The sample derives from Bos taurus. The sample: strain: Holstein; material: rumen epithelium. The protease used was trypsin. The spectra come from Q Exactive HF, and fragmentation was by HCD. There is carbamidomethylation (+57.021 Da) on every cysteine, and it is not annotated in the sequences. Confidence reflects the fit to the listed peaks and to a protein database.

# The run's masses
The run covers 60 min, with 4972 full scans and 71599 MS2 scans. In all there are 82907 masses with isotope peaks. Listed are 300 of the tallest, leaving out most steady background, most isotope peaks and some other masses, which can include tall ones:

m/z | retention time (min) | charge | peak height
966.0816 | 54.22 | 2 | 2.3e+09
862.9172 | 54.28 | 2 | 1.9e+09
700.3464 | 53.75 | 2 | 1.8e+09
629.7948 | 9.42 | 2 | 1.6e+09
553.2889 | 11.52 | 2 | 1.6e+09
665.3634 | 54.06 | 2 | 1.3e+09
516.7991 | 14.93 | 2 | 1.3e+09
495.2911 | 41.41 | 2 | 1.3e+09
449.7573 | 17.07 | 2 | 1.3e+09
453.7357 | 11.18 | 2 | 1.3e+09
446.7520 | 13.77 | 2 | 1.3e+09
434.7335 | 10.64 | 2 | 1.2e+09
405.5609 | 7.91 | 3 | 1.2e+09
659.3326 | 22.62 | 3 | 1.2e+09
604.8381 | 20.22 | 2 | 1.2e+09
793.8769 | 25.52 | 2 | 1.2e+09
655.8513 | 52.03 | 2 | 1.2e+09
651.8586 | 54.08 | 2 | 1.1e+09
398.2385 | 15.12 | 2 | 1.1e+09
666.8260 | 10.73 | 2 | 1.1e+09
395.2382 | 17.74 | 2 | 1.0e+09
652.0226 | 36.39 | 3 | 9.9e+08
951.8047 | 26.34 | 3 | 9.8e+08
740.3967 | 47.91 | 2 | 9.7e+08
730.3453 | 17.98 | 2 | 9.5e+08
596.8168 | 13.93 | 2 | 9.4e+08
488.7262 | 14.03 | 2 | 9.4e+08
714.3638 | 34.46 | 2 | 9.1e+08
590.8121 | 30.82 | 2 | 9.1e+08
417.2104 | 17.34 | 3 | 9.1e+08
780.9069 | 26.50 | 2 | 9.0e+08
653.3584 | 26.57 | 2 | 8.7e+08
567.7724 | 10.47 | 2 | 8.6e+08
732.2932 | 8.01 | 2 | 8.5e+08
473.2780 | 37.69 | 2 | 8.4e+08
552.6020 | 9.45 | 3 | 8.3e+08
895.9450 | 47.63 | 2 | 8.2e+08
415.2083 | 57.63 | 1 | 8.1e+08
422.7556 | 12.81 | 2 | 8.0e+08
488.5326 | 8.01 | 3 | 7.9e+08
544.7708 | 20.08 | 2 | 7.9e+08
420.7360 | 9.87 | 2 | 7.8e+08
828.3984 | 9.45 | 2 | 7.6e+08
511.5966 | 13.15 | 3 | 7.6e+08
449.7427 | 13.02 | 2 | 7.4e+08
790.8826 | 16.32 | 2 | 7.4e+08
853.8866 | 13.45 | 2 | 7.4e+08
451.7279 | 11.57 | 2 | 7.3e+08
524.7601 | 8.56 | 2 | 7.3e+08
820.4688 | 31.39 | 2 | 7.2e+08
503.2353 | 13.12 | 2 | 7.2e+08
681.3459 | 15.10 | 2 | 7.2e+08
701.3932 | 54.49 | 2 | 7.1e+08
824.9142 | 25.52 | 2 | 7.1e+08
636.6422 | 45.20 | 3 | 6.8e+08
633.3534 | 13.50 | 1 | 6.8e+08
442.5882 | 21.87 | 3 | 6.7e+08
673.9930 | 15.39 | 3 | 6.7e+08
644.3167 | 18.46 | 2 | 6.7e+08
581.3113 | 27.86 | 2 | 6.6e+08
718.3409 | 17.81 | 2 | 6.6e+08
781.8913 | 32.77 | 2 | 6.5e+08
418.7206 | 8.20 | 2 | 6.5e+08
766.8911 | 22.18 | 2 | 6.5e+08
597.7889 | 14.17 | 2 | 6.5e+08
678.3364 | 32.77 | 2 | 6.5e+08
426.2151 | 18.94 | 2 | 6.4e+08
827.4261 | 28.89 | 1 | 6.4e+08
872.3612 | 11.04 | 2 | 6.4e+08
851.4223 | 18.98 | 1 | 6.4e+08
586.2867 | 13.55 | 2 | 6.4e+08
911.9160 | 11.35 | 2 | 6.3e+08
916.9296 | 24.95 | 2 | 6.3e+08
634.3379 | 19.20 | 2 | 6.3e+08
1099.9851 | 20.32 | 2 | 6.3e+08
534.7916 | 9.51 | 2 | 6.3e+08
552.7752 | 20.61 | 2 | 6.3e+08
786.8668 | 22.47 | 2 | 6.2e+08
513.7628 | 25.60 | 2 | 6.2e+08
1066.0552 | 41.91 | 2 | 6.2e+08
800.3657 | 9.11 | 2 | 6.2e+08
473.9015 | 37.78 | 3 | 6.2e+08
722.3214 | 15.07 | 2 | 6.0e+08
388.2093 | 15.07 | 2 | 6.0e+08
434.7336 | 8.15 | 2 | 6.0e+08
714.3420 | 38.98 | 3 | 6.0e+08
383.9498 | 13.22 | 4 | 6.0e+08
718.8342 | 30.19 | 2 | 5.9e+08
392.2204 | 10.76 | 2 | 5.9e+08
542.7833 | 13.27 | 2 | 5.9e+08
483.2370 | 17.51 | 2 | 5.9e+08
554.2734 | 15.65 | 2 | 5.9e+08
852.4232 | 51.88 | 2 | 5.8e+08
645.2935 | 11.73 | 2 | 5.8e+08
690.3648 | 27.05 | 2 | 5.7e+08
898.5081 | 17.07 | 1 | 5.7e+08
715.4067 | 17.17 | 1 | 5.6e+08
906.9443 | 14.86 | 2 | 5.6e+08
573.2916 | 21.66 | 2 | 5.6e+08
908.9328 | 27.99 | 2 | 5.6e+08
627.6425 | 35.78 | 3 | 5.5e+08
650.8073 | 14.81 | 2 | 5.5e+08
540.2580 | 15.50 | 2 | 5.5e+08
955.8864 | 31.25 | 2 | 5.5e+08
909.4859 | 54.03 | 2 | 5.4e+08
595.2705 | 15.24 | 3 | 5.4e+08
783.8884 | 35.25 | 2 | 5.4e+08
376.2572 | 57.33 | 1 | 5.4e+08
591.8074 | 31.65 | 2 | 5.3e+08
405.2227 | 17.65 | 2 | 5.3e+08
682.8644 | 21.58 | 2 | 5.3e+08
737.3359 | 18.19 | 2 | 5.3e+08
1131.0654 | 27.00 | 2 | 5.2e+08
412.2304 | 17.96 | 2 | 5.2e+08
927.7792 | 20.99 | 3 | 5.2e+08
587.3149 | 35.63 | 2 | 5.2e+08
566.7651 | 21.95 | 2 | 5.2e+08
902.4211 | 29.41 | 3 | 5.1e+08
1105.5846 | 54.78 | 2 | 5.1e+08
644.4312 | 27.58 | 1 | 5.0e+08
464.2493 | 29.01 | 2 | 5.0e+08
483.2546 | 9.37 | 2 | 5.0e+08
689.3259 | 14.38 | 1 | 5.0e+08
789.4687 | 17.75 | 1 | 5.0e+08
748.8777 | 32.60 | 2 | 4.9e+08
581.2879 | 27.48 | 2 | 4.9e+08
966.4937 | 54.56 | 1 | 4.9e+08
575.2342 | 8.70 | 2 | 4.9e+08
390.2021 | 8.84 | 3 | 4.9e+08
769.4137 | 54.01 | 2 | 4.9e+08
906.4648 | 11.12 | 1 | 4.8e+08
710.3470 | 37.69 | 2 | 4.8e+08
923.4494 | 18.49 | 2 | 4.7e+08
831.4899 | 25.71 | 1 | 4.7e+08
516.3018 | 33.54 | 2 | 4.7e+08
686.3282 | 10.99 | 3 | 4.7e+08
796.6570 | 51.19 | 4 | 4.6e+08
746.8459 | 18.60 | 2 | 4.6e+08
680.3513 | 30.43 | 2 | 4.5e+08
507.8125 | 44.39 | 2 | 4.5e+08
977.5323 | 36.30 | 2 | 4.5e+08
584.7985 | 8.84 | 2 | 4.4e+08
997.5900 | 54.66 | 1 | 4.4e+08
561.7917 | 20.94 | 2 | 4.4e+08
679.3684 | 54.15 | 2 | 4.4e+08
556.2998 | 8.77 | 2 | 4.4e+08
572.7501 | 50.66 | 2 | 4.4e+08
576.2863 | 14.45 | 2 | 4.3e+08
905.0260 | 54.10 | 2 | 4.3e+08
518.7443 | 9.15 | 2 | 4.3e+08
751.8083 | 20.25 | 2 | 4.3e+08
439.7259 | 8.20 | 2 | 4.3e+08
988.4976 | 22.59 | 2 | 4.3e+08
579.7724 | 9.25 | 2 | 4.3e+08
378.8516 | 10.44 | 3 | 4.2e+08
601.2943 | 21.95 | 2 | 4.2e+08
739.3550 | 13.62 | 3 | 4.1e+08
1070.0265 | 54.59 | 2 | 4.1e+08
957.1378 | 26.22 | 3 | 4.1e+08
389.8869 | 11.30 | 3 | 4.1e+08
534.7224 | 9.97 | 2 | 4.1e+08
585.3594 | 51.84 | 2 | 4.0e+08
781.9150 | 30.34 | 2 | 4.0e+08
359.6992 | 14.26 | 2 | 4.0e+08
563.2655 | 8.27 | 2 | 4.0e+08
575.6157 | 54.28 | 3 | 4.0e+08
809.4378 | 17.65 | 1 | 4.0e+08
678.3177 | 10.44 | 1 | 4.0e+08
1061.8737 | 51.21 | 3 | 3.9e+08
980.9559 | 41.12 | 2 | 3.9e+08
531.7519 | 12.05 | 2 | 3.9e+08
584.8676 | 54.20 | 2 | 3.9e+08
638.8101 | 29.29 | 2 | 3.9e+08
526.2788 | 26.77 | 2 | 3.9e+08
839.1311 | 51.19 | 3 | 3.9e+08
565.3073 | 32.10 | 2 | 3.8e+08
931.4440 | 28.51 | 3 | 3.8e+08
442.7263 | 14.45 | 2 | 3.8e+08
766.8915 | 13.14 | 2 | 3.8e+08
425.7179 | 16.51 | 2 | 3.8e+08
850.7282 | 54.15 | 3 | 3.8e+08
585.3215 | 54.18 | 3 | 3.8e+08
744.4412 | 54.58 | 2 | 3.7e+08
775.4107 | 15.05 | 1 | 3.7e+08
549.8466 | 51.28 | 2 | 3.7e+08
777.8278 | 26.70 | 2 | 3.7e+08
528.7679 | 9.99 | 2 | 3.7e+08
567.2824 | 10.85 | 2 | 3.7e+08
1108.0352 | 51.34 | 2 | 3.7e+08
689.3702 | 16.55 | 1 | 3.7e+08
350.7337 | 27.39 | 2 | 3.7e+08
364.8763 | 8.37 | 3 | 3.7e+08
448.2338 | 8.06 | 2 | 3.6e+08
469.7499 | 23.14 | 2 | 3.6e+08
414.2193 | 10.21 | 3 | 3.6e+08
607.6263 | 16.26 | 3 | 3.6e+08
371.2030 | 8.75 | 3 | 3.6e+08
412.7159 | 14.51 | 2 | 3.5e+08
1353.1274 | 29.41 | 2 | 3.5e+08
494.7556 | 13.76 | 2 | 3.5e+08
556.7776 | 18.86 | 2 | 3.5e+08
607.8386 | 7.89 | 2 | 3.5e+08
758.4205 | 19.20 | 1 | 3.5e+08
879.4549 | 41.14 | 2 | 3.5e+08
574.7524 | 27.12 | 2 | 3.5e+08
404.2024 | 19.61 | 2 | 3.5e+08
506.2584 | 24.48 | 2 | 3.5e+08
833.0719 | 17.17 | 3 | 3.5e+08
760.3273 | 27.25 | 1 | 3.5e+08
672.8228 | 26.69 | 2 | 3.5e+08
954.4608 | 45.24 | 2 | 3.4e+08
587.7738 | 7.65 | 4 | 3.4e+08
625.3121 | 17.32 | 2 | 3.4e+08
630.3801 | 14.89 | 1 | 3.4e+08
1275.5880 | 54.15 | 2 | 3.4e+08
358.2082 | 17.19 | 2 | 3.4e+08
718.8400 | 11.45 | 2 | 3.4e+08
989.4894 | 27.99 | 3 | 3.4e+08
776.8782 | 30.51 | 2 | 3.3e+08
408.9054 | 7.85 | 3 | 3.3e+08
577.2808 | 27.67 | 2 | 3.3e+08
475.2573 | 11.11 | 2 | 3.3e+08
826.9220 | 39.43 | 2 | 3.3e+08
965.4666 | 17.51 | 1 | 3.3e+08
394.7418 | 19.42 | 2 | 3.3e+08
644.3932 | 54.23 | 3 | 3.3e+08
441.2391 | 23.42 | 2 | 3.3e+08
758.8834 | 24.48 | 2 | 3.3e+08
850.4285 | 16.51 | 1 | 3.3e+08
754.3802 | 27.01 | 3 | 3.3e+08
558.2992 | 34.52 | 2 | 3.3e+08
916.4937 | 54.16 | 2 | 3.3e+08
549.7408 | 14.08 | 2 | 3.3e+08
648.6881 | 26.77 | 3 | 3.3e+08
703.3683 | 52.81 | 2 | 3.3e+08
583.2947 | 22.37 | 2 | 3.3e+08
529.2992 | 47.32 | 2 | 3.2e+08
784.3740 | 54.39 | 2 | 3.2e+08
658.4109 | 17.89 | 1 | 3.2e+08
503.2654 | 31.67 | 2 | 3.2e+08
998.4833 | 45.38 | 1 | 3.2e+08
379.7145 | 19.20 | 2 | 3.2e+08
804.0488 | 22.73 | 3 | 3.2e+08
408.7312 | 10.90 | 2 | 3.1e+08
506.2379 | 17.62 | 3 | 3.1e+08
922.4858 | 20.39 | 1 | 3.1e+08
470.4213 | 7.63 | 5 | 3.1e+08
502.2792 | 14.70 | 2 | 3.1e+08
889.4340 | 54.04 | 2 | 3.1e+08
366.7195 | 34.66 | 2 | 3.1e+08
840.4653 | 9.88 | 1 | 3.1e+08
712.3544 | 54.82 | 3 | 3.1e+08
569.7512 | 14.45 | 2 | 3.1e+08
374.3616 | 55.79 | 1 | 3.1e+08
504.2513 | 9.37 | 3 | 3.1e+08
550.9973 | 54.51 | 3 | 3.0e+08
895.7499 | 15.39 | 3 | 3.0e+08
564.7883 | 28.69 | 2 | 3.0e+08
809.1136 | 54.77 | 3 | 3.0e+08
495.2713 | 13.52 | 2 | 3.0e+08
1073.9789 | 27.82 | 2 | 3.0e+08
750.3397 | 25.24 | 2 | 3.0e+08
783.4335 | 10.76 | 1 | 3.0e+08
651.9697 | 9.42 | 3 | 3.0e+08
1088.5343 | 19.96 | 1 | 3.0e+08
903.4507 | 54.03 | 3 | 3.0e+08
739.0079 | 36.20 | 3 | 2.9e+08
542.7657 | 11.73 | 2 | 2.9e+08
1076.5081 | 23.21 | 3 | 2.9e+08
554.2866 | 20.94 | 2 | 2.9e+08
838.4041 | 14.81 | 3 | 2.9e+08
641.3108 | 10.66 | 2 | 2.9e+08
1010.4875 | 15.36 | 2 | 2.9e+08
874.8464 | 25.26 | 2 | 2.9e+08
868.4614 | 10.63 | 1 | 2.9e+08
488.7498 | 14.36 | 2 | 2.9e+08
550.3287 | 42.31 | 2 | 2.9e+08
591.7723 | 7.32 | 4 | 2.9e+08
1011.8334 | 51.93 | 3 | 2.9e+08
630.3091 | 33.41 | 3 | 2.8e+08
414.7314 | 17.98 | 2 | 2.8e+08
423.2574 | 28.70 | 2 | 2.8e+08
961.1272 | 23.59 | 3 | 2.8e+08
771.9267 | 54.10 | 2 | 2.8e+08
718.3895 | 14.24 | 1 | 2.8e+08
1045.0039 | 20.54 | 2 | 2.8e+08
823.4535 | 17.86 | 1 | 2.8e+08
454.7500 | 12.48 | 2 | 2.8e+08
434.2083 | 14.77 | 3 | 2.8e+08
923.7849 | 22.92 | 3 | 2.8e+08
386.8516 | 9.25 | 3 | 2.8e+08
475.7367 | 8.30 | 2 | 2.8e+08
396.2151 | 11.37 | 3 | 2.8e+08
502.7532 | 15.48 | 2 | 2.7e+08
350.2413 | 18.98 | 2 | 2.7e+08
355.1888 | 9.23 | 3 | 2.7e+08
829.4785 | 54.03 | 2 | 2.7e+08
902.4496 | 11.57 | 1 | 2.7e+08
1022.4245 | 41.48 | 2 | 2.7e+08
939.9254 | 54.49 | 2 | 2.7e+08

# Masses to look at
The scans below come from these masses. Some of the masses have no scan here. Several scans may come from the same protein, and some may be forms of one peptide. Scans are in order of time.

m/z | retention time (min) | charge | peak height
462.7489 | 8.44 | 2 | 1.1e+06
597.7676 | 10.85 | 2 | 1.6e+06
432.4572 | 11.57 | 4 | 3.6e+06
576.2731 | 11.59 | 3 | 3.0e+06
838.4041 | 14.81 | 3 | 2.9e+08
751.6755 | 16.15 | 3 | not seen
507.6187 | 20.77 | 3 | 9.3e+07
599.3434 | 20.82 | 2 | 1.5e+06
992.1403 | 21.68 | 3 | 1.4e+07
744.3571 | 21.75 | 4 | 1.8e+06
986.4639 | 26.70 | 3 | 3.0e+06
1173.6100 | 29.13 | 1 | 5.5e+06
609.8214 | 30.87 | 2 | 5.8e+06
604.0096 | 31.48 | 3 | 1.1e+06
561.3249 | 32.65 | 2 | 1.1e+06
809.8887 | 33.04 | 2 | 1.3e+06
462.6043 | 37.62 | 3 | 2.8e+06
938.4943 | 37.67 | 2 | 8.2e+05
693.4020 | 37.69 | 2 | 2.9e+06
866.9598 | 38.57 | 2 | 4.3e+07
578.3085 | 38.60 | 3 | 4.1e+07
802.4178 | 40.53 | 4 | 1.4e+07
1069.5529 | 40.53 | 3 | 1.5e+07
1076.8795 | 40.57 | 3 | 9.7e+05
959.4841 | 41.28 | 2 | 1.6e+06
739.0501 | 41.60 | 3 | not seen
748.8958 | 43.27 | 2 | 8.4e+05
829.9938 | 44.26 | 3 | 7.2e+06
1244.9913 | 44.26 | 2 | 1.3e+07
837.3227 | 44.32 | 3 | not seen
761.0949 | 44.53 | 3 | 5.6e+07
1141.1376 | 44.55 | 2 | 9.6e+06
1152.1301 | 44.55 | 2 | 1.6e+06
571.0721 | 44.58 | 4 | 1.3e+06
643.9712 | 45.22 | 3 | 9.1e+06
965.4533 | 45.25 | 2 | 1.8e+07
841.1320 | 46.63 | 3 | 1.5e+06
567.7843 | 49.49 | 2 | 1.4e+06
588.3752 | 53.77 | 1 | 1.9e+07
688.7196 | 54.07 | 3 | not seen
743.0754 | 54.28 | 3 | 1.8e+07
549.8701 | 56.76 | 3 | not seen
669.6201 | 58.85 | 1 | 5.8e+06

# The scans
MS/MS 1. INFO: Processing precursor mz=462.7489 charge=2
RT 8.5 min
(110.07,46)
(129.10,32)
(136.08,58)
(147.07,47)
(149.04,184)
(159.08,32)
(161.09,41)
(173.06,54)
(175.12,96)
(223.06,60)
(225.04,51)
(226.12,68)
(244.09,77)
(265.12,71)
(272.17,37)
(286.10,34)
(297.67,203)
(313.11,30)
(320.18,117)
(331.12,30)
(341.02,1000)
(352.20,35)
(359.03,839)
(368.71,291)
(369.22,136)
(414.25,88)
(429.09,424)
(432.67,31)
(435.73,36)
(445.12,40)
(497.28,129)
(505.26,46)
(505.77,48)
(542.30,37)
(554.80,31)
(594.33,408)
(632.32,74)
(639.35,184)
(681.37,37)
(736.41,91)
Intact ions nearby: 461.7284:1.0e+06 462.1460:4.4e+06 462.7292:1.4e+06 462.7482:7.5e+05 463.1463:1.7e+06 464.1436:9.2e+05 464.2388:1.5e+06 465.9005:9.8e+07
Identified fragments: y1 175.12, y2 272.17, y5 497.28, y6 594.33, y6²⁺ 297.67, y7 681.37, y3-NH3 352.20, int PGA 226.12
Sequence: SPGSPGAPPR as its M+2 isotope
Estimated confidence: strong
Source protein: PGC-1 and ERR-induced regulator in muscle protein 1 (PERM1, A5D7L8)

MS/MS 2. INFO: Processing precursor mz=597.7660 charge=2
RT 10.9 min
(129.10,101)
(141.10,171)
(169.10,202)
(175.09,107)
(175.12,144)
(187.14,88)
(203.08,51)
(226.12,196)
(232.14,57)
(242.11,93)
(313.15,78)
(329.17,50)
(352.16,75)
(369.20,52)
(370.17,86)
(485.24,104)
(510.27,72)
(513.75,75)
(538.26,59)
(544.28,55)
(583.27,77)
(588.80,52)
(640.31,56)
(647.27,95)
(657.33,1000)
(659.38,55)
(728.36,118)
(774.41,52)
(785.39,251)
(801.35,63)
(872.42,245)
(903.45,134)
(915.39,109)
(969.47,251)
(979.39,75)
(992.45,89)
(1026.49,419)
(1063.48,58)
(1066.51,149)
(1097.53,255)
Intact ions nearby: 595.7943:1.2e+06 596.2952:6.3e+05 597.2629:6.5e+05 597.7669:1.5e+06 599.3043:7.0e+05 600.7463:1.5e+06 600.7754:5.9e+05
Identified fragments: y9 992.45, y10 1063.48, b2 203.08, y1-H2O 129.10, a2 175.09
Sequence: MASDEEIQGSK
Estimated confidence: weak
Source protein: Palladin, cytoskeletal associated protein (PALLD, A0A3Q1MYK9), if the peptide is right

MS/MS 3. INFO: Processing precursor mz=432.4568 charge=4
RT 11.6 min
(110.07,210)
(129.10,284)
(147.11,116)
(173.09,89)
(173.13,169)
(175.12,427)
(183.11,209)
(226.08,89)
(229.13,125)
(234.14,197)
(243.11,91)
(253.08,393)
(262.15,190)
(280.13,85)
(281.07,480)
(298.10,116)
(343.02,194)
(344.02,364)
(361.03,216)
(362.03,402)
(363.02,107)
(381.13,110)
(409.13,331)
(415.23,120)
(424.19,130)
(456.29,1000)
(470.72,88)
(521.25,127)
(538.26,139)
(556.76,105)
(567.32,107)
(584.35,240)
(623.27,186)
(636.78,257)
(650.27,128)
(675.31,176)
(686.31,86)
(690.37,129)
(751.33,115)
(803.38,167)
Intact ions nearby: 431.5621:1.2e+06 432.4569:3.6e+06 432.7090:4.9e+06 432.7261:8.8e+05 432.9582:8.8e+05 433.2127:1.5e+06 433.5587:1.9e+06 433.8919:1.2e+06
Identified fragments: y1 175.12, y2 262.15, y4 538.26, y5 675.31, y6 803.38, y7²⁺ 470.72, y8²⁺ 521.25, y9²⁺ 556.76, y10²⁺ 636.78, y11²⁺ 686.31, imm(H) 110.07
Sequence: LNQVCATHQHFESR
Estimated confidence: very strong
Source protein: Myosin IB (MYO1B, A0ABI0NT79)

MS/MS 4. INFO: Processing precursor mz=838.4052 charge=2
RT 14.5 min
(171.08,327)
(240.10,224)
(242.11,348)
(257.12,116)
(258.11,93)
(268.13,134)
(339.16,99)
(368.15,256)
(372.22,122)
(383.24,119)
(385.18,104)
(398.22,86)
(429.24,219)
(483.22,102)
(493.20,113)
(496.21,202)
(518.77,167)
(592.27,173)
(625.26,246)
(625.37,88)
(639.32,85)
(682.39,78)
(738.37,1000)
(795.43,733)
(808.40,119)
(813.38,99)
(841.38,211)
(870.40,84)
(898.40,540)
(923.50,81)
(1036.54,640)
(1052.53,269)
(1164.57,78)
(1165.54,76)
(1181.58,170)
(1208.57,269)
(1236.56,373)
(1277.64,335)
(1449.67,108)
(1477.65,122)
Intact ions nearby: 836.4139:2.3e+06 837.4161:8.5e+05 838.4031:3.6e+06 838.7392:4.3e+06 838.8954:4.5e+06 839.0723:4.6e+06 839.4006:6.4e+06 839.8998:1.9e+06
Identified fragments: y3 383.24, y6 738.37, y9 1052.53, b2 257.12, b3 385.18, b2-NH3 240.10, b3-NH3 368.15, b4-NH3 496.21, int PEEH 493.20, int PEEHV 592.27
Sequence: QQQQE(-h2o)SQVPEEHVK
Estimated confidence: very weak
Source protein: IVL protein (IVL, A6QNU2), if the peptide is right

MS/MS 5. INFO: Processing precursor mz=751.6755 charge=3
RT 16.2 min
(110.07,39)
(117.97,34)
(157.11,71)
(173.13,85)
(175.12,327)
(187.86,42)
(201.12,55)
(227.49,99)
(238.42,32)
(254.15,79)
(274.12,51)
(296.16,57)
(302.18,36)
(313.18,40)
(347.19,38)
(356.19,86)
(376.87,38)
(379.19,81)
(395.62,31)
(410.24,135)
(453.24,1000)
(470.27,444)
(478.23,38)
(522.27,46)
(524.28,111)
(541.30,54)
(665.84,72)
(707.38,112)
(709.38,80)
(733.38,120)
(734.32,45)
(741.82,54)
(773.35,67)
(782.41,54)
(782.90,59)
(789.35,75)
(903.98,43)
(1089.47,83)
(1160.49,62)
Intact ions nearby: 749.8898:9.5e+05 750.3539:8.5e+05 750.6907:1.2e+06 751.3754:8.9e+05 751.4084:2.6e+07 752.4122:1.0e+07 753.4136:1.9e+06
Identified fragments: none made
Sequence: unassigned

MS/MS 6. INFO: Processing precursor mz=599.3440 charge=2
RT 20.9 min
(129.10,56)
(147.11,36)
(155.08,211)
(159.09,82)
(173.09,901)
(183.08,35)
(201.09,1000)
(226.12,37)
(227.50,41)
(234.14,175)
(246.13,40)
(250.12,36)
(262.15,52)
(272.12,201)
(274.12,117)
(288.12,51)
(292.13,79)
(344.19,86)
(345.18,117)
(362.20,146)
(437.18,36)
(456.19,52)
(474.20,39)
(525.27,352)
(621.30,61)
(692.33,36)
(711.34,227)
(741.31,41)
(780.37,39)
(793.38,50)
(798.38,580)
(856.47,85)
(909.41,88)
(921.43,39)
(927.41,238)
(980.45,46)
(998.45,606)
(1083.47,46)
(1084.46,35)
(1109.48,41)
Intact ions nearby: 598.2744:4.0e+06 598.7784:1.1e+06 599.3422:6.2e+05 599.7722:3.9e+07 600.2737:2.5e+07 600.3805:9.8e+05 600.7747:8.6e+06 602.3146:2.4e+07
Identified fragments: y1 147.11, y8 856.47, y1-H2O 129.10, b2-NH3 226.12
Sequence: NKVPSLSPIDK
Estimated confidence: weak
Competing matches: KPARANGLAGSR, very weak
Source protein: Myosin IB (MYO1B, A0ABI0NT79), if the peptide is right
Probable second peptide in the scan: AEAESWYQSK (2+, m/z 599.77): b2 201.09, y2 234.14, b3 272.12, y3 362.20, y4 525.27, y5 711.34, y6 798.38, y7 927.41, y8 998.45

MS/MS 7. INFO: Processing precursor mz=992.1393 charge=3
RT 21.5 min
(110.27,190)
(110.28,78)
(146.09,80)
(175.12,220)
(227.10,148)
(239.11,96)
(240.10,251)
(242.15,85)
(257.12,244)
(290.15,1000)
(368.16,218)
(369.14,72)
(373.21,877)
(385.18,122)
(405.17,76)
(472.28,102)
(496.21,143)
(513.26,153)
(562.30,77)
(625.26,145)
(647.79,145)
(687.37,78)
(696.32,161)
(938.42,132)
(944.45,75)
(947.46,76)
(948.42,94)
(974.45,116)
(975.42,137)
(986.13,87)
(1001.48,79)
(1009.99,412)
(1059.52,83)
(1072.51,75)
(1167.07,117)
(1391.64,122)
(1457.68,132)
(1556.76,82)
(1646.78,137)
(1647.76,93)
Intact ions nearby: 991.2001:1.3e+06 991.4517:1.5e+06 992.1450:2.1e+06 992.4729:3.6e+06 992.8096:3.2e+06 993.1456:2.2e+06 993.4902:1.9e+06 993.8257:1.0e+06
Identified fragments: y3 373.21, y4 472.28, y6 687.37, y8 944.45, y12 1457.68, y13 1556.76, y17²⁺ 1009.99, y18²⁺ 1059.52, y20²⁺ 1167.07, b2 257.12, b3 385.18, b14 1646.78, y17-NH3²⁺ 1001.48, b2-H2O 239.11, b2-NH3 240.10, b3-NH3 368.16, b4-NH3 496.21, b5-NH3 625.26, b8-H2O 938.42, precursor-H2O³⁺ 986.13, int PE 227.10, int PEVHV 562.30
Sequence: QQQQESQVPEVHVEQQQQESQVPEK
Estimated confidence: very strong
Source protein: IVL protein (IVL, A6QNU2)

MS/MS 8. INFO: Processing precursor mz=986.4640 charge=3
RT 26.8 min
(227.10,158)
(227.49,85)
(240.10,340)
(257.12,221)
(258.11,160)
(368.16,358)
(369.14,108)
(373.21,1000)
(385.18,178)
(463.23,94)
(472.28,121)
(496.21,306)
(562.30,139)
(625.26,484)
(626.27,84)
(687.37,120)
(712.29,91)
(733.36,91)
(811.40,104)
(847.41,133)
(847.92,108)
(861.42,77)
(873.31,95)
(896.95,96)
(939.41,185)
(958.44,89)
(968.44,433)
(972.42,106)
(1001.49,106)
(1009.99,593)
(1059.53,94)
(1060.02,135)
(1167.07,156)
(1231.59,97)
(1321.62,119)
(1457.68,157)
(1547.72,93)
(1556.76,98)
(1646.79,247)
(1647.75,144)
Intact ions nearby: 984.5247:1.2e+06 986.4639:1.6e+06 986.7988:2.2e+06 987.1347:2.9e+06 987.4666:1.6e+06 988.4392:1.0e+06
Relative to scan 7, this peptide measures about 17.03 Da lighter. The peaks in common include that scan's y3, y4, y6, y12, y13, y17²⁺, y18²⁺ and y20²⁺. Moved by the same mass: scan 7's b2 to 240.10, b3 to 368.16.
Identified fragments: y3 373.21, y4 472.28, y6 687.37, y12 1457.68, y13 1556.76, y14²⁺ 847.41, y15²⁺ 896.95, y17²⁺ 1009.99, y18²⁺ 1059.53, y20²⁺ 1167.07, y21²⁺ 1231.59, b2 240.10, b3 368.16, b4 496.21, b5 625.26, b6 712.29, b8 939.41, y17-NH3²⁺ 1001.49, int PE 227.10, int QQ 257.12, int QE 258.11, int QQQ 385.18, int PEVH 463.23, int PEVHV 562.30
Sequence: (pyro)-QQQQESQVPEVHVEQQQQESQVPEK
Estimated confidence: very strong
Source protein: IVL protein (IVL, A6QNU2)

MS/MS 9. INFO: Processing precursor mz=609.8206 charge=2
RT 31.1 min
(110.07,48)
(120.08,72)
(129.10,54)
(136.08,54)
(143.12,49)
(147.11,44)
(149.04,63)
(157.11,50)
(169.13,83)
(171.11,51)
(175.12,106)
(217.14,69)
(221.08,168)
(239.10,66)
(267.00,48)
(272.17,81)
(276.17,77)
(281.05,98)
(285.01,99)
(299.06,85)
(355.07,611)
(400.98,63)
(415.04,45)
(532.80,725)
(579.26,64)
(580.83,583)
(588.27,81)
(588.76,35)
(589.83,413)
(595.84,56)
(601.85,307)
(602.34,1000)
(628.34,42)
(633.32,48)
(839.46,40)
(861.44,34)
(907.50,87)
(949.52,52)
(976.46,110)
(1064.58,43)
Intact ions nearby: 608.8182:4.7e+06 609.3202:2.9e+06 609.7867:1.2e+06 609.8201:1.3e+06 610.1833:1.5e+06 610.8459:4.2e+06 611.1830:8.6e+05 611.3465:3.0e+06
Identified fragments: none made
Sequence: unknown

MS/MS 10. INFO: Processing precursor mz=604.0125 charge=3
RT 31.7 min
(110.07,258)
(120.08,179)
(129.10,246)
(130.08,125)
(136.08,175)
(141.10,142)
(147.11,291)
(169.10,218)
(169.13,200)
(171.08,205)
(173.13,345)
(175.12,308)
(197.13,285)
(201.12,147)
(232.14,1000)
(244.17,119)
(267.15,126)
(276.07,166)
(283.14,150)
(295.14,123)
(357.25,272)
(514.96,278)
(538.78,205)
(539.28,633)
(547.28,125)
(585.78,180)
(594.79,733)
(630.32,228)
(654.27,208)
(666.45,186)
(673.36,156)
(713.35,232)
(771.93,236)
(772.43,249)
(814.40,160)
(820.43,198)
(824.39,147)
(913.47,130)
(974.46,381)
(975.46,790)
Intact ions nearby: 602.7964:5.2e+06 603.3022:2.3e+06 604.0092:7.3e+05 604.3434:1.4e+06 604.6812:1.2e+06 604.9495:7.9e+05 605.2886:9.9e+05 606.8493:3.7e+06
Identified fragments: y1 147.11, y3 357.25, y6 666.45, y14²⁺ 771.93, y14³⁺ 514.96, b2 197.13, y1-H2O 129.10, y1-NH3 130.08, a2 169.13, imm(H) 110.07, y14²⁺ isotope 772.43
Sequence: VPAPGQVQETHPVLPLK
Estimated confidence: moderate
Source protein: IVL protein (IVL, A6QNU2), if the peptide is right

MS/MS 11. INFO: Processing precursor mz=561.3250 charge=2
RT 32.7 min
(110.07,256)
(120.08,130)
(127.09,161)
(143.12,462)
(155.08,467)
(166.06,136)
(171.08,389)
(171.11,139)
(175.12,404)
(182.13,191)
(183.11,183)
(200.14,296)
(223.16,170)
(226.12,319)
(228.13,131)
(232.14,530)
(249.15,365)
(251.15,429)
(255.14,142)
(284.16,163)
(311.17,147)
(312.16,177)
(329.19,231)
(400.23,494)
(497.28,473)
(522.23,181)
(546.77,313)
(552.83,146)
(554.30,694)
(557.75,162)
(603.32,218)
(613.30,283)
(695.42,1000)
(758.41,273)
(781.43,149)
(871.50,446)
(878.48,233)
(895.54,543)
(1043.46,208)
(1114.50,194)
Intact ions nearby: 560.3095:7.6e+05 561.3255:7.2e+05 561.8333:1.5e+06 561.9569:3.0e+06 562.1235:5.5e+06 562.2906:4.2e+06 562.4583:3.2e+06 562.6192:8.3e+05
Identified fragments: y1 175.12, y6 758.41, y7 871.50, b2 251.15, a2 223.16, imm(H) 110.07
Sequence: LHINIENLR
Estimated confidence: strong
Source protein: Sarcolemmal membrane-associated protein (SLMAP, E1BMC6)

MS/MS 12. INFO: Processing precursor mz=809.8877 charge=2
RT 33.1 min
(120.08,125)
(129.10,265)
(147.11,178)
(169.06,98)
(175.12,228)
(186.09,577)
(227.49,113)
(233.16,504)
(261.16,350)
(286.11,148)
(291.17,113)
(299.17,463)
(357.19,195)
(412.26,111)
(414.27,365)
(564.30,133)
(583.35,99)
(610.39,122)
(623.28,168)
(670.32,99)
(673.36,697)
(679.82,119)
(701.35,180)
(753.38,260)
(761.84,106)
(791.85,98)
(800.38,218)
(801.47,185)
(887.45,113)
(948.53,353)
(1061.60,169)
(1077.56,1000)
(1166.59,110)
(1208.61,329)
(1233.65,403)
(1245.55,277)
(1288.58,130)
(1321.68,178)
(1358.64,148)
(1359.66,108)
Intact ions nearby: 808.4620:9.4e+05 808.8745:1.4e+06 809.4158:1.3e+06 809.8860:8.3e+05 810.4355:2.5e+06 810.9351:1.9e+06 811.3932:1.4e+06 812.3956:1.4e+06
Identified fragments: y1 147.11, y3 291.17, y6 564.30, y7 701.35, y11 1245.55, y11²⁺ 623.28, y12 1358.64, y12²⁺ 679.82, b2 261.16, y1-H2O 129.10, a2 233.16, imm(F) 120.08
Sequence: IFINN(deam)EWHSSVSGK
Estimated confidence: weak
Competing matches: IFIN(deam)NEWHSSVSGK, weak
Source protein: Aldehyde dehydrogenase 1A1 (ALDH1A1, P48644)

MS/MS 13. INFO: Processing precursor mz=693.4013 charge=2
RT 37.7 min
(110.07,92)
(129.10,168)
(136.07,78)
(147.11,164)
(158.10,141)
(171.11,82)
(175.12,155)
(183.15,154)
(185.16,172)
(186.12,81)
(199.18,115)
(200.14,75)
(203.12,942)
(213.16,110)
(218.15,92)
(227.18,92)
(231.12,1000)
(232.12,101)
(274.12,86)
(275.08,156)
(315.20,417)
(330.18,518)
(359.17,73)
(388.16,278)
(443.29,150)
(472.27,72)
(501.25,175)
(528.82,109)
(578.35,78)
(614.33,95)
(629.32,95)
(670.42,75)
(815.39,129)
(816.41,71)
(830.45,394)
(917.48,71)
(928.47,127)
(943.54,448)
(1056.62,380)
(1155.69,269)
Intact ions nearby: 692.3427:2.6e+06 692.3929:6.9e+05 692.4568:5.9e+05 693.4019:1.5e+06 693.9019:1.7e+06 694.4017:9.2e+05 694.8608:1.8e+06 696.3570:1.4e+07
Identified fragments: y1 147.11, y2 218.15, y3 315.20, y6 670.42, y7 830.45, y8 943.54, y8²⁺ 472.27, y9 1056.62, y9²⁺ 528.82, y10 1155.69, y10²⁺ 578.35, b2 231.12, b3 330.18, y1-H2O 129.10, y2-H2O 200.14, a2 203.12, int VL-CO 185.16, int LL-CO 199.18, int VL 213.16, int LL 227.18, int LC 274.12, int CN 275.08, int LCN 388.16, int LLCN 501.25
Sequence: MVVLLCNLKPAK
Estimated confidence: very strong
Source protein: Aminoacyl tRNA synthetase complex interacting multifunctional protein 1 (AIMP1, Q3ZBX5)

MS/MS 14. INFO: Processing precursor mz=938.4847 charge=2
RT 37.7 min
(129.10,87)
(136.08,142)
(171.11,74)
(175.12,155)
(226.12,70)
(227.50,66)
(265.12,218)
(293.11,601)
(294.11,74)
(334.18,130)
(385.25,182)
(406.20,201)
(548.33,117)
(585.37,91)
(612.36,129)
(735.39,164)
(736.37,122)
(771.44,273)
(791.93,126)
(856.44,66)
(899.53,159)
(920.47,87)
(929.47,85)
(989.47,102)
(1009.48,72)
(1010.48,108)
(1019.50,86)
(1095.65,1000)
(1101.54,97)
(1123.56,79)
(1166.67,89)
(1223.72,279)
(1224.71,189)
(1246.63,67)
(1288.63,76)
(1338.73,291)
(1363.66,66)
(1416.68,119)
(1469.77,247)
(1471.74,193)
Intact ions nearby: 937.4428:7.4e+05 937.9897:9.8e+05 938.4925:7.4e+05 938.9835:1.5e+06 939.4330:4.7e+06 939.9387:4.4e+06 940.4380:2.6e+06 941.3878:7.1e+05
Identified fragments: y7 856.44, y8 1019.50, y10 1246.63, y12 1471.74, y12²⁺ 736.37, b2 171.11, b3 334.18, b12 1416.68, precursor-H2O²⁺ 929.47, imm(Y) 136.08
Sequence: AVYAPQNIYCVHVDVK
Estimated confidence: strong
Source protein: Beta-1,3-galactosyl-O-glycosyl-glycoprotein beta-1,6-N-acetylglucosaminyltransferase 3 (GCNT3, Q7YQE1)
Probable second peptide in the scan: YEIMDGAPVKGESIPIR (2+, m/z 937.99): y1 175.12, b2 293.11, y3 385.25, y7 771.44, y8 899.53, y10 1095.65, y12 1223.72

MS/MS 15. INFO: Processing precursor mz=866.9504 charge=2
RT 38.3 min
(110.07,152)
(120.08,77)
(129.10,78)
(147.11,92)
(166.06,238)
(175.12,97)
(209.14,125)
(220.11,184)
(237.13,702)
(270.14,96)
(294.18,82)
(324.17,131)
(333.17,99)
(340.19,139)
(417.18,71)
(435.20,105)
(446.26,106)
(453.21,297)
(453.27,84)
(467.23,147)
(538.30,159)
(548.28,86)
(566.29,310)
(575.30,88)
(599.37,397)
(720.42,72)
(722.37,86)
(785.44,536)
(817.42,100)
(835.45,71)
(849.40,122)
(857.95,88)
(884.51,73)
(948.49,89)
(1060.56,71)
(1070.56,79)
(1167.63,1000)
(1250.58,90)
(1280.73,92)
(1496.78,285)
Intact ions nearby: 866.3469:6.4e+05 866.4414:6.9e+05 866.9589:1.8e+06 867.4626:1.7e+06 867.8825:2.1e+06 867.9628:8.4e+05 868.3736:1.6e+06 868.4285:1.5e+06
Identified fragments: y1 147.11, y3 333.17, y4 446.26, y5 575.30, y7 785.44, y8 884.51, y10 1070.56, y11 1167.63, y14 1496.78, y15²⁺ 817.42, b2 237.13, b3 324.17, b4 453.21, b5 566.29, b8 849.40, b9 948.49, y1-H2O 129.10, b4-H2O 435.20, b5-H2O 548.28, a2 209.14, a5 538.30, precursor-H2O²⁺ 857.95, int ELP 340.19, int PLEL 453.27, int HSEL 467.23, imm(H) 110.07
Sequence: VHSELPGEVPLELGEK
Estimated confidence: strong
Source protein: IVL protein (IVL, A6QNU2)

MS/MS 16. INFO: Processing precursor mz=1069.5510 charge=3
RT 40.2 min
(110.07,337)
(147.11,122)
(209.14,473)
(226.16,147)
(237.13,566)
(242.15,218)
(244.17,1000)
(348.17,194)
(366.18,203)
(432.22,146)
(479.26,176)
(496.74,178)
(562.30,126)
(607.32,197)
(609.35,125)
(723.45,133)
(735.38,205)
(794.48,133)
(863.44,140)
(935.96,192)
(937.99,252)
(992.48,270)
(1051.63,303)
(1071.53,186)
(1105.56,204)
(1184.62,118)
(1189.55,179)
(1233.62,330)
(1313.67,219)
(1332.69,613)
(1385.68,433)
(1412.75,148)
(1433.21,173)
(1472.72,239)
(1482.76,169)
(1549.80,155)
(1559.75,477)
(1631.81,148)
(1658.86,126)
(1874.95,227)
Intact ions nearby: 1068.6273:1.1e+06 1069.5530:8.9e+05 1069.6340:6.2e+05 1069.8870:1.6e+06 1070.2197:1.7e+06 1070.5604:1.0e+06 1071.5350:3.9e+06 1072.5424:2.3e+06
Identified fragments: y1 147.11, y2 244.17, y10 1184.62, y11 1313.67, y13 1549.80, y16 1874.95, y16²⁺ 937.99, b2 237.13, b3 366.18, b4 479.26, b5 607.32, b6 735.38, b7 863.44, b7²⁺ 432.22, b8 992.48, b8²⁺ 496.74, b9 1105.56, b10 1233.62, b11 1332.69, y2-H2O 226.16, b3-H2O 348.17, a2 209.14, int LQ 242.15, int PEVHV 562.30, imm(H) 110.07
Sequence: HVELQQQELQVPEVHVELQQQESQVPK
Estimated confidence: very strong
Source protein: IVL protein (IVL, A6QNU2)

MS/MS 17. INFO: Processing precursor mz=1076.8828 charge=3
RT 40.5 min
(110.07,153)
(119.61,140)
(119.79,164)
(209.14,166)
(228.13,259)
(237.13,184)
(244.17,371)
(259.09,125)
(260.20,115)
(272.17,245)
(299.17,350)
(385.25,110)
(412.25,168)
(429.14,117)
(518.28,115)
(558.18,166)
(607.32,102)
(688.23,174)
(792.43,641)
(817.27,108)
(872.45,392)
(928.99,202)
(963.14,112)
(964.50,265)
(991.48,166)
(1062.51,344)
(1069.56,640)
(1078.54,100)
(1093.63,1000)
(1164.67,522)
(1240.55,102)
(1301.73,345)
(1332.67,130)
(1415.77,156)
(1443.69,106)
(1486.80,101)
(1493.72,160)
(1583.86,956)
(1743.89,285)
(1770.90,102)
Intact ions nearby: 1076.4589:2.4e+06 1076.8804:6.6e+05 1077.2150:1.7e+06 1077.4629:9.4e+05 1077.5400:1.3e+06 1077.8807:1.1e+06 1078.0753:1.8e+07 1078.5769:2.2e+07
Identified fragments: y2 244.17, b2 237.13, b5 607.32, b11 1332.67, b24²⁺ 1443.69, a2 209.14, imm(H) 110.07
Sequence: HVELQQQELQVPEVHVELQQQESQVPK with a sodium ion in place of a proton (+21.982 Da) (unlocalised)
Estimated confidence: very weak
Source protein: IVL protein (IVL, A6QNU2), if the peptide is right

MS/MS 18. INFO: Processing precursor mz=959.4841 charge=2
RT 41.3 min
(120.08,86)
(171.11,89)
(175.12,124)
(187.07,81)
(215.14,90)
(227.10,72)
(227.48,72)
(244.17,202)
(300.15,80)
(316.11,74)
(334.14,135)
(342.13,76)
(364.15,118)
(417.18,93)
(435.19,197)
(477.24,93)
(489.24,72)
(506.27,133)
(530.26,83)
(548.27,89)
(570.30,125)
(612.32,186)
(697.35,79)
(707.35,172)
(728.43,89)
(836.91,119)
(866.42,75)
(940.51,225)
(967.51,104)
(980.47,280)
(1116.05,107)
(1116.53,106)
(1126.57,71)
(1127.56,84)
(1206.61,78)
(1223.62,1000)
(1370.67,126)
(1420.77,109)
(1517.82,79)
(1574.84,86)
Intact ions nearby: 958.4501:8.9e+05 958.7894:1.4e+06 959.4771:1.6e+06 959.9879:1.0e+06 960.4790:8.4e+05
Identified fragments: y2 244.17, y6 728.43, y8 940.51, y10 1126.57, y11 1223.62, y11²⁺ 612.32, b2 215.14, b4 477.24, b5 548.27, b5-H2O 530.26, int DA 187.07, int EP 227.10, int FDA 334.14, int EPD 342.13, int TFD 364.15, int TFDA 435.19, int PDKELN 697.35, imm(F) 120.08
Sequence: ITFDAFPGEPDKELNPK
Estimated confidence: very strong
Source protein: Aminoacyl tRNA synthetase complex interacting multifunctional protein 1 (AIMP1, Q3ZBX5)

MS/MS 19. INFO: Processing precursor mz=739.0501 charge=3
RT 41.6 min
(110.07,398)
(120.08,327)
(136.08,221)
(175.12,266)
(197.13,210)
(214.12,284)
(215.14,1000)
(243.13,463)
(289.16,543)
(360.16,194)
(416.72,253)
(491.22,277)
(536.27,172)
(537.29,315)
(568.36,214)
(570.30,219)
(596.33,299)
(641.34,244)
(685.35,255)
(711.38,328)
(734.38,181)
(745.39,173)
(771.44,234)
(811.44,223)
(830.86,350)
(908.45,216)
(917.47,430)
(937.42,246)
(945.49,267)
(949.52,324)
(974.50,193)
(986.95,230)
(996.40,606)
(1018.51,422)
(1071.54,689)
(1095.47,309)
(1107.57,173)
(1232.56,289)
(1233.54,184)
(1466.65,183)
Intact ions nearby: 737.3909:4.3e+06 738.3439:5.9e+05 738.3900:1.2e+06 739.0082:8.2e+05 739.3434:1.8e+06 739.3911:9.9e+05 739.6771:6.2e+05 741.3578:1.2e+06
Identified fragments: y1 175.12, y8 917.47, y10 1071.54, y10²⁺ 536.27, b5 685.35, b6²⁺ 416.72, b8²⁺ 537.29, y5-H2O 570.30, b11-NH3²⁺ 641.34, imm(H) 110.07, imm(F) 120.08
Sequence: FFRPHFLQAPGDLTVQEGR
Estimated confidence: strong
Source protein: Palladin, cytoskeletal associated protein (PALLD, A0A3Q1MYK9)

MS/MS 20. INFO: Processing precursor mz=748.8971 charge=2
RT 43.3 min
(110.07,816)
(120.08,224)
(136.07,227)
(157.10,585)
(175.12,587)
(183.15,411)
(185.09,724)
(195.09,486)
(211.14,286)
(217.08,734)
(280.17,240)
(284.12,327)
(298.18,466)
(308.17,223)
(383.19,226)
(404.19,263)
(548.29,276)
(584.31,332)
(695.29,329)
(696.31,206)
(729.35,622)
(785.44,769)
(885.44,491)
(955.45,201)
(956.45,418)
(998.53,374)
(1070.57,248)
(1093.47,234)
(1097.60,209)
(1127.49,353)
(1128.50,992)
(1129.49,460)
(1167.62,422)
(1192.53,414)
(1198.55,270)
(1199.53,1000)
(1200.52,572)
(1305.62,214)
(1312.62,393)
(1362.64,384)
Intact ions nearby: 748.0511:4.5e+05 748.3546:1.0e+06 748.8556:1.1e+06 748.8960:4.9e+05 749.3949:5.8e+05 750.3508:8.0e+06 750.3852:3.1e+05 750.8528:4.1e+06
Compared with scan 15, this peptide measures about 236.11 Da lighter. The peaks in common include scan 15's y7, y10 and y11.
Identified fragments: y7 785.44, y10 1070.57, y11 1167.62, y11²⁺ 584.31, b2 217.08
Sequence: SELPGEVPLELGEK
Estimated confidence: moderate
Source protein: IVL protein (IVL, A6QNU2), if the peptide is right

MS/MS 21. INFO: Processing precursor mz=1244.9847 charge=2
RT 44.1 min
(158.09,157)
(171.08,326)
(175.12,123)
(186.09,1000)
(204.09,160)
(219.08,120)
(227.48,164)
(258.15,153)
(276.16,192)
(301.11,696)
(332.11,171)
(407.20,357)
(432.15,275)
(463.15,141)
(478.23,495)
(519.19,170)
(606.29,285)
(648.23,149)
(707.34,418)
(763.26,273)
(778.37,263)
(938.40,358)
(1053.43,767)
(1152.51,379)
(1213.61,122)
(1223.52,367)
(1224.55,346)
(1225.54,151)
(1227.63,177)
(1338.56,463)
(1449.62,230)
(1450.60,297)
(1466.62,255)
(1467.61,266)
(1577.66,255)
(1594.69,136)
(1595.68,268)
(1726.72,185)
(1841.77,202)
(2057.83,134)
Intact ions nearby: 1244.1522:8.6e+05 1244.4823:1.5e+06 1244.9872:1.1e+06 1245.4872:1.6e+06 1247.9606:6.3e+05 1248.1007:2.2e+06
Identified fragments: y2 276.16, y3 407.20, y4 478.23, y5 606.29, y6 707.34, y7 778.37, y8 938.40, y9 1053.43, y10 1152.51, y12 1338.56, y13 1466.62, y14 1594.69, b2 186.09, b3 301.11, b4 432.15, b5 519.19, b6 648.23, b7 763.26, y2-H2O 258.15, y14-NH3 1577.66, a2 158.09, int MS 219.08, int SED 332.11, int DMSE 463.15, y14 isotope 1595.68
Sequence: NADMSEDMQQDAVDCATQAMEK as its M+1 isotope
Estimated confidence: weak
Competing matches: NADMSEDMQ(deam)QDAVDCATQAMEK, very weak; NADMSEDMQQ(deam)DAVDCATQAMEK, very weak
Source protein: Dynein light chain 2, cytoplasmic (DYNLL2, Q3MHR3)

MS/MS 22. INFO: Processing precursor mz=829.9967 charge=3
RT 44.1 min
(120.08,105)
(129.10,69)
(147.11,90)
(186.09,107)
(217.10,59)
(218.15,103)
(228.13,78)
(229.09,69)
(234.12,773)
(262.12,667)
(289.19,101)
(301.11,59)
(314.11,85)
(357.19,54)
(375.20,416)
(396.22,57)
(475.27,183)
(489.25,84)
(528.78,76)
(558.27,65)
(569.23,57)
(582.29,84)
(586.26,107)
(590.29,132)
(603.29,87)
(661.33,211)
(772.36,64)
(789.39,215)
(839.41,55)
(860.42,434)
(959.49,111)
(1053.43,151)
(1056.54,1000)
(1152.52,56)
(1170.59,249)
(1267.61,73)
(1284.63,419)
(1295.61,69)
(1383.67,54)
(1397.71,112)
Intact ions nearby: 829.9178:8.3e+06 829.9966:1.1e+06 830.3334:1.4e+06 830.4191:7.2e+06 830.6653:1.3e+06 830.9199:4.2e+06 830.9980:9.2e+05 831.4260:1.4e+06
Identified fragments: y1 147.11, y9 1053.43, y10 1152.52, b2 186.09, b3 301.11, y1-H2O 129.10
Sequence: NADMSEDMQQDAVDCATQAMEK
Estimated confidence: weak
Source protein: Dynein light chain 2, cytoplasmic (DYNLL2, Q3MHR3), if the peptide is right
Probable second peptide in the scan: NFINNPVAQADWAAK (2+, m/z 829.92): y2 218.15, b2 262.12, y3 289.19, b3 375.20, y4 475.27, b4 489.25, y5 590.29, b5 603.29, y6 661.33, y7 789.39, y8 860.42, y9 959.49, y10 1056.54, y11 1170.59, y12 1284.63, y13 1397.71

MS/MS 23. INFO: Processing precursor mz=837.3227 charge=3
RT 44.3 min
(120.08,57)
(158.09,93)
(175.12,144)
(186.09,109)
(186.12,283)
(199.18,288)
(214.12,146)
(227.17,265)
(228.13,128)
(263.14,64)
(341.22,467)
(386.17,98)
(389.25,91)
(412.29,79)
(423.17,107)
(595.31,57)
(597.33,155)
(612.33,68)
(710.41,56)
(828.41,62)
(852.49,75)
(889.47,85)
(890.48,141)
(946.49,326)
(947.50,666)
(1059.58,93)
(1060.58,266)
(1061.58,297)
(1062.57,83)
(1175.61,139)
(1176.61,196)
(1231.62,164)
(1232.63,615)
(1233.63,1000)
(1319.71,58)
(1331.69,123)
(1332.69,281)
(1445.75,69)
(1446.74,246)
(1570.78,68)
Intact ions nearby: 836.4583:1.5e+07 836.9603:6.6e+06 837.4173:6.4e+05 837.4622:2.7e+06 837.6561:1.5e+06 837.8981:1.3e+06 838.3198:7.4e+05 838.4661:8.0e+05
Identified fragments: none made
Sequence: unidentified

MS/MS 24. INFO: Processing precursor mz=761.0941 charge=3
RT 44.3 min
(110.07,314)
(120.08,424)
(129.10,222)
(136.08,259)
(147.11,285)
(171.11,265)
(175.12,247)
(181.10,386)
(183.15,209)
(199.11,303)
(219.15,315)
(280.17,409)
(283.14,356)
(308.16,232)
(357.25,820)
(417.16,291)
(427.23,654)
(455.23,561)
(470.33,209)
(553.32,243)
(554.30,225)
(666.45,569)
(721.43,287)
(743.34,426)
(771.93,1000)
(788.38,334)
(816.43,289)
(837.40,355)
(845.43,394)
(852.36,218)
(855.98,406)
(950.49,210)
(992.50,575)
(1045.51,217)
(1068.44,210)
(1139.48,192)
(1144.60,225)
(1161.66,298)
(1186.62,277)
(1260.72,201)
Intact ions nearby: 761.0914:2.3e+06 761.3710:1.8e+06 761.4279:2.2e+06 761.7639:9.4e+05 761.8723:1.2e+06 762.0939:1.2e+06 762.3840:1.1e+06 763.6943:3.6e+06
Identified fragments: y1 147.11, y3 357.25, y4 470.33, y6 666.45, y10 1161.66, y11 1260.72, y14²⁺ 771.93, y16²⁺ 855.98, y1-H2O 129.10, b3-NH3 308.16, b4-NH3 455.23, b5-H2O 553.32, b5-NH3 554.30, int PGQ 283.14, imm(H) 110.07, imm(F) 120.08
Sequence: QPVFVPAPGQVQETHPVLPLK
Estimated confidence: strong
Source protein: IVL protein (IVL, A6QNU2)

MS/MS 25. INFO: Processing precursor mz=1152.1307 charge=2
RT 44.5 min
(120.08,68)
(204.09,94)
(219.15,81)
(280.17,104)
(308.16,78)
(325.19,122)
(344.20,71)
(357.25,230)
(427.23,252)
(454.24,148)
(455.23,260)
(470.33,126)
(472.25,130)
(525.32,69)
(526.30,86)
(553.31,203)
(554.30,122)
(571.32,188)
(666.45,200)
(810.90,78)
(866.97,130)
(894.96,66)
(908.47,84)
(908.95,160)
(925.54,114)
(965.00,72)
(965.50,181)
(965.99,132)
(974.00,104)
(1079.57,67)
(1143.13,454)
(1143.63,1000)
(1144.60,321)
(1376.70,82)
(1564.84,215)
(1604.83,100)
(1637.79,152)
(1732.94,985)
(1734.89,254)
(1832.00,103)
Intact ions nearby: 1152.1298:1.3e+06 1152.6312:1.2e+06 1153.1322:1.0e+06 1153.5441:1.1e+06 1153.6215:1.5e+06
Identified fragments: y3 357.25, y4 470.33, y6 666.45, y14 1564.84, y16 1732.94, y16²⁺ 866.97, y17 1832.00, b3 325.19, b4 472.25, b5 571.32, b15 1637.79, b18²⁺ 974.00, b3-NH3 308.16, b4-H2O 454.24, b4-NH3 455.23, b5-H2O 553.31, b5-NH3 554.30, b15-NH3²⁺ 810.90, b17-H2O²⁺ 908.47, b17-NH3²⁺ 908.95, b18-H2O²⁺ 965.00, b18-NH3²⁺ 965.50, precursor-H2O²⁺ 1143.13, precursor-NH3²⁺ 1143.63, int PVF 344.20, imm(F) 120.08
Sequence: QPVFVPAPGQVQETHPVLPLK + a sodium ion in place of a proton (+21.982 Da) (site open)
Estimated confidence: weak
Source protein: IVL protein (IVL, A6QNU2), if the peptide is right

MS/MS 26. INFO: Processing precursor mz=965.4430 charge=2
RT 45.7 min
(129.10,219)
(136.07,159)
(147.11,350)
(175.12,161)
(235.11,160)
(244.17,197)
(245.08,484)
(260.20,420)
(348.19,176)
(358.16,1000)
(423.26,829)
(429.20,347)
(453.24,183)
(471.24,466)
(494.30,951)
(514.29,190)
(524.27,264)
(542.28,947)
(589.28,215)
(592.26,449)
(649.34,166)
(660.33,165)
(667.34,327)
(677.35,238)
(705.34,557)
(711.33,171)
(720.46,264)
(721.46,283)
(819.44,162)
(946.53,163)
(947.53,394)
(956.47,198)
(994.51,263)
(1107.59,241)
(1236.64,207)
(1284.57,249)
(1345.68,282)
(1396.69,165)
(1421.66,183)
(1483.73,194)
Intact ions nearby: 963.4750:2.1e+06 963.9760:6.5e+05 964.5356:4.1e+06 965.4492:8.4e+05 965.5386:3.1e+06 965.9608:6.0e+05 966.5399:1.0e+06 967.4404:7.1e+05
Identified fragments: y1 175.12, y5 667.34, y8 994.51, y9 1107.59, y10 1236.64, y11 1396.69, y12 1483.73, y5-H2O 649.34, imm(Y) 136.07
Sequence: TTEDSCELDLVYVTER
Estimated confidence: strong
Source protein: Tensin-1 (TNS1, Q9GLM4)

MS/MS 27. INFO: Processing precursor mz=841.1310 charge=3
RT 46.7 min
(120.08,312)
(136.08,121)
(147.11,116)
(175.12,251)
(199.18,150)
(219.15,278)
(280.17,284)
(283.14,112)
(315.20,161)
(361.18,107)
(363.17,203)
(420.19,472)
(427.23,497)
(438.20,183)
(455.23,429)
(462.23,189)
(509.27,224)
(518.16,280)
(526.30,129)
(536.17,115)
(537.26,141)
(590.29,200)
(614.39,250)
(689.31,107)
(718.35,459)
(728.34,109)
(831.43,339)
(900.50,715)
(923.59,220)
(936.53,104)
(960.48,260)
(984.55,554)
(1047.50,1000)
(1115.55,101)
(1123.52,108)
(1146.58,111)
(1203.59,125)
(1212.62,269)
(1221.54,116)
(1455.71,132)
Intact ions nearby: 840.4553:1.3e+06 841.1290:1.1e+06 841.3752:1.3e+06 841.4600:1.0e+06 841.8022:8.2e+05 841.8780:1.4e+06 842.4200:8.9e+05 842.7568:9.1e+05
Identified fragments: y1 147.11, y5 614.39, y8 923.59, y16²⁺ 900.50, y18²⁺ 984.55, b4 455.23, b4-NH3 438.20, a3 280.17, a4 427.23, int PGQ 283.14, imm(F) 120.08
Sequence: (pyro)-QPVFVPAPGQVQETHPVLPLKEK
Estimated confidence: strong
Source protein: IVL protein (IVL, A6QNU2)

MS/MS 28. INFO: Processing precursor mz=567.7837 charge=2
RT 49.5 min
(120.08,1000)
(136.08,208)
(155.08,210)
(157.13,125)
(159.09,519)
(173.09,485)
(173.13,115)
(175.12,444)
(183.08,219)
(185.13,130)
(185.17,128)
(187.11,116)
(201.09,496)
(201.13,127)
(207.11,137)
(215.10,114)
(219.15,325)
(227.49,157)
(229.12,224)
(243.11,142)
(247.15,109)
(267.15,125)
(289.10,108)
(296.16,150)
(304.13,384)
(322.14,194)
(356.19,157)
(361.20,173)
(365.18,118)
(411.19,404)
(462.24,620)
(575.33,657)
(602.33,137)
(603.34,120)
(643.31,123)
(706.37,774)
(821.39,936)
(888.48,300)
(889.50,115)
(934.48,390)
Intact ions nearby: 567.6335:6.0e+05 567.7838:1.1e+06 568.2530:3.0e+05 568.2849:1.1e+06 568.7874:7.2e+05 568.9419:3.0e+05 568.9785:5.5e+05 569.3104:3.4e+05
Identified fragments: y1 175.12, y2 361.20, y3 462.24, y4 575.33, y5 706.37, y6 821.39, y7 934.48, b2 201.09, b2-H2O 183.08, b3-H2O 296.16, b4-H2O 411.19, a2 173.09, int AL-CO 157.13, int AL 185.13, int LD 229.12, imm(W) 159.09
Sequence: EALDMLTWR
Estimated confidence: very strong
Source protein: CD109 antigen (CD109, A0A3Q1M6A2)

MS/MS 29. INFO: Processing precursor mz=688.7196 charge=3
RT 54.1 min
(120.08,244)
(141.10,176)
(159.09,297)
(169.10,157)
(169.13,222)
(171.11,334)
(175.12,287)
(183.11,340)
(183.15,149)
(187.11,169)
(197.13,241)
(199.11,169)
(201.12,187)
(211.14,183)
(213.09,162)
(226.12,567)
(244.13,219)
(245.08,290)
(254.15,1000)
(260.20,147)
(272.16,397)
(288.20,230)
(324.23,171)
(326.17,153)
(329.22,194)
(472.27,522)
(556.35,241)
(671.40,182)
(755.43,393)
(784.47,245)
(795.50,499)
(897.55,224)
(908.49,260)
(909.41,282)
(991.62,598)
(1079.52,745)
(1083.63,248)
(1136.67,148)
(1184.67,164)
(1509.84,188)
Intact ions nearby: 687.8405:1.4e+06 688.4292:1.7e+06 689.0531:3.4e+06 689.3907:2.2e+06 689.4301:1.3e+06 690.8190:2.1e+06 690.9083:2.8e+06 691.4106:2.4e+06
Identified fragments: y1 175.12, y5 556.35, y6 671.40, y7 784.47, y8 897.55, y9 1083.63, y10 1184.67, y13 1509.84, y13²⁺ 755.43, b2 187.11, b3 244.13, b2-H2O 169.10, b3-H2O 226.12, imm(W) 159.09
Sequence: VSGLPTPDLTWLLDGKPVR
Estimated confidence: very strong
Source protein: Palladin, cytoskeletal associated protein (PALLD, A0A3Q1MYK9)

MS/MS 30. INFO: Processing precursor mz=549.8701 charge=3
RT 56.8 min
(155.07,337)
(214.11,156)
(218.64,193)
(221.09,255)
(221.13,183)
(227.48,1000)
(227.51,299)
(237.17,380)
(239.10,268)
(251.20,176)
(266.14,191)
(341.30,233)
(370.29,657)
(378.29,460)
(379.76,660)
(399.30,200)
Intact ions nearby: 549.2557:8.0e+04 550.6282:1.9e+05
Identified fragments: none made
Sequence: no confident match

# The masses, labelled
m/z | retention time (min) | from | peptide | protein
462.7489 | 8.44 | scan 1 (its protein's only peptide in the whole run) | SPGSPGAPPR as its M+2 isotope | PERM1 (rests on one peptide)
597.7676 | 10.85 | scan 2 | MASDEEIQGSK (uncertain) | PALLD, if the peptide is right
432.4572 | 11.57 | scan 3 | LNQVCATHQHFESR | MYO1B
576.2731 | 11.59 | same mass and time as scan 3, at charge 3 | LNQVCATHQHFESR | MYO1B
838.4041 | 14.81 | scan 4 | QQQQE(-h2o)SQVPEEHVK (only a guess) | IVL, if the peptide is right
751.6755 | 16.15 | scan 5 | no label | -
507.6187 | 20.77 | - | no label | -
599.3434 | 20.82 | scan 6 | NKVPSLSPIDK (uncertain) | MYO1B, if the peptide is right
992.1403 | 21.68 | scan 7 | QQQQESQVPEVHVEQQQQESQVPEK | IVL
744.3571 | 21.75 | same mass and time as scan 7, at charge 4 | QQQQESQVPEVHVEQQQQESQVPEK | IVL
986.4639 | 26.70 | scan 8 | (pyro)-QQQQESQVPEVHVEQQQQESQVPEK | IVL
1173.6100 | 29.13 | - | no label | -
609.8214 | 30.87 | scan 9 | no label | -
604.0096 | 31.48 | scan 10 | VPAPGQVQETHPVLPLK (uncertain) | IVL, if the peptide is right
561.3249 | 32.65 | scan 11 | LHINIENLR | SLMAP
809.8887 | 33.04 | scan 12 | IFINN(deam)EWHSSVSGK (site uncertain) | ALDH1A1
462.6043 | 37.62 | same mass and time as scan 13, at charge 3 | MVVLLCNLKPAK | AIMP1
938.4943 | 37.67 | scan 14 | AVYAPQNIYCVHVDVK | GCNT3
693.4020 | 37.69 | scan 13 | MVVLLCNLKPAK | AIMP1
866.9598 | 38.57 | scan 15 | VHSELPGEVPLELGEK | IVL
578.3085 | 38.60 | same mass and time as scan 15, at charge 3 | VHSELPGEVPLELGEK | IVL
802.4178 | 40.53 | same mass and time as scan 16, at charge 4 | HVELQQQELQVPEVHVELQQQESQVPK | IVL
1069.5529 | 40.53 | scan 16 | HVELQQQELQVPEVHVELQQQESQVPK | IVL
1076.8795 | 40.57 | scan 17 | HVELQQQELQVPEVHVELQQQESQVPK, carrying a sodium ion in place of a proton (+21.982 Da) at an undetermined site (only a guess) | IVL, if the peptide is right
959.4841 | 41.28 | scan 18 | ITFDAFPGEPDKELNPK | AIMP1
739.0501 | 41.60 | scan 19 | FFRPHFLQAPGDLTVQEGR | PALLD
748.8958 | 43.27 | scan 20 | SELPGEVPLELGEK (uncertain) | IVL, if the peptide is right
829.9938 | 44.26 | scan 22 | NADMSEDMQQDAVDCATQAMEK (uncertain) | DYNLL2, if the peptide is right
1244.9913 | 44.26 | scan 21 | NADMSEDMQQDAVDCATQAMEK as its M+1 isotope (modification uncertain) | DYNLL2
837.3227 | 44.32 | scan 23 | no label | -
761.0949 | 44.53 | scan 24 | QPVFVPAPGQVQETHPVLPLK | IVL
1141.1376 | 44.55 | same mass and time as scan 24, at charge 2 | QPVFVPAPGQVQETHPVLPLK | IVL
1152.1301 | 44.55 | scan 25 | QPVFVPAPGQVQETHPVLPLK, carrying a sodium ion in place of a proton (+21.982 Da) at an undetermined site (only a guess) | IVL, if the peptide is right
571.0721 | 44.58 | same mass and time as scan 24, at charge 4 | QPVFVPAPGQVQETHPVLPLK | IVL
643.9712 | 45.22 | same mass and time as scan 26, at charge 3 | TTEDSCELDLVYVTER | TNS1
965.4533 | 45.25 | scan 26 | TTEDSCELDLVYVTER | TNS1
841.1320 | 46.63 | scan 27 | (pyro)-QPVFVPAPGQVQETHPVLPLKEK | IVL
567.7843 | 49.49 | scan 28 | EALDMLTWR | CD109
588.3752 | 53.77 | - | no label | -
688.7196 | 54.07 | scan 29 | VSGLPTPDLTWLLDGKPVR | PALLD
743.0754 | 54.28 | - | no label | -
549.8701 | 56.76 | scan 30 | no label | -
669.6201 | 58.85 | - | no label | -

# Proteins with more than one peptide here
- Scans 7, 8, 15, 16, 24 and 27: 5 peptides of IVL protein (IVL, A6QNU2). These scans cover residues 47-62, 244-295 and 384-406 of its 422 residues. Scans 4, 10, 17, 20 and 25 may belong here too.
- Scans 13 and 18: 2 peptides of Aminoacyl tRNA synthetase complex interacting multifunctional protein 1 (AIMP1, Q3ZBX5). These scans cover residues 216-227 and 261-277 of its 322 residues.
- Scans 19 and 29: 2 peptides of Palladin, cytoskeletal associated protein (PALLD, A0A3Q1MYK9). These scans cover residues 1104-1122 and 1130-1148 of its 1302 residues. Scan 2 may belong here too.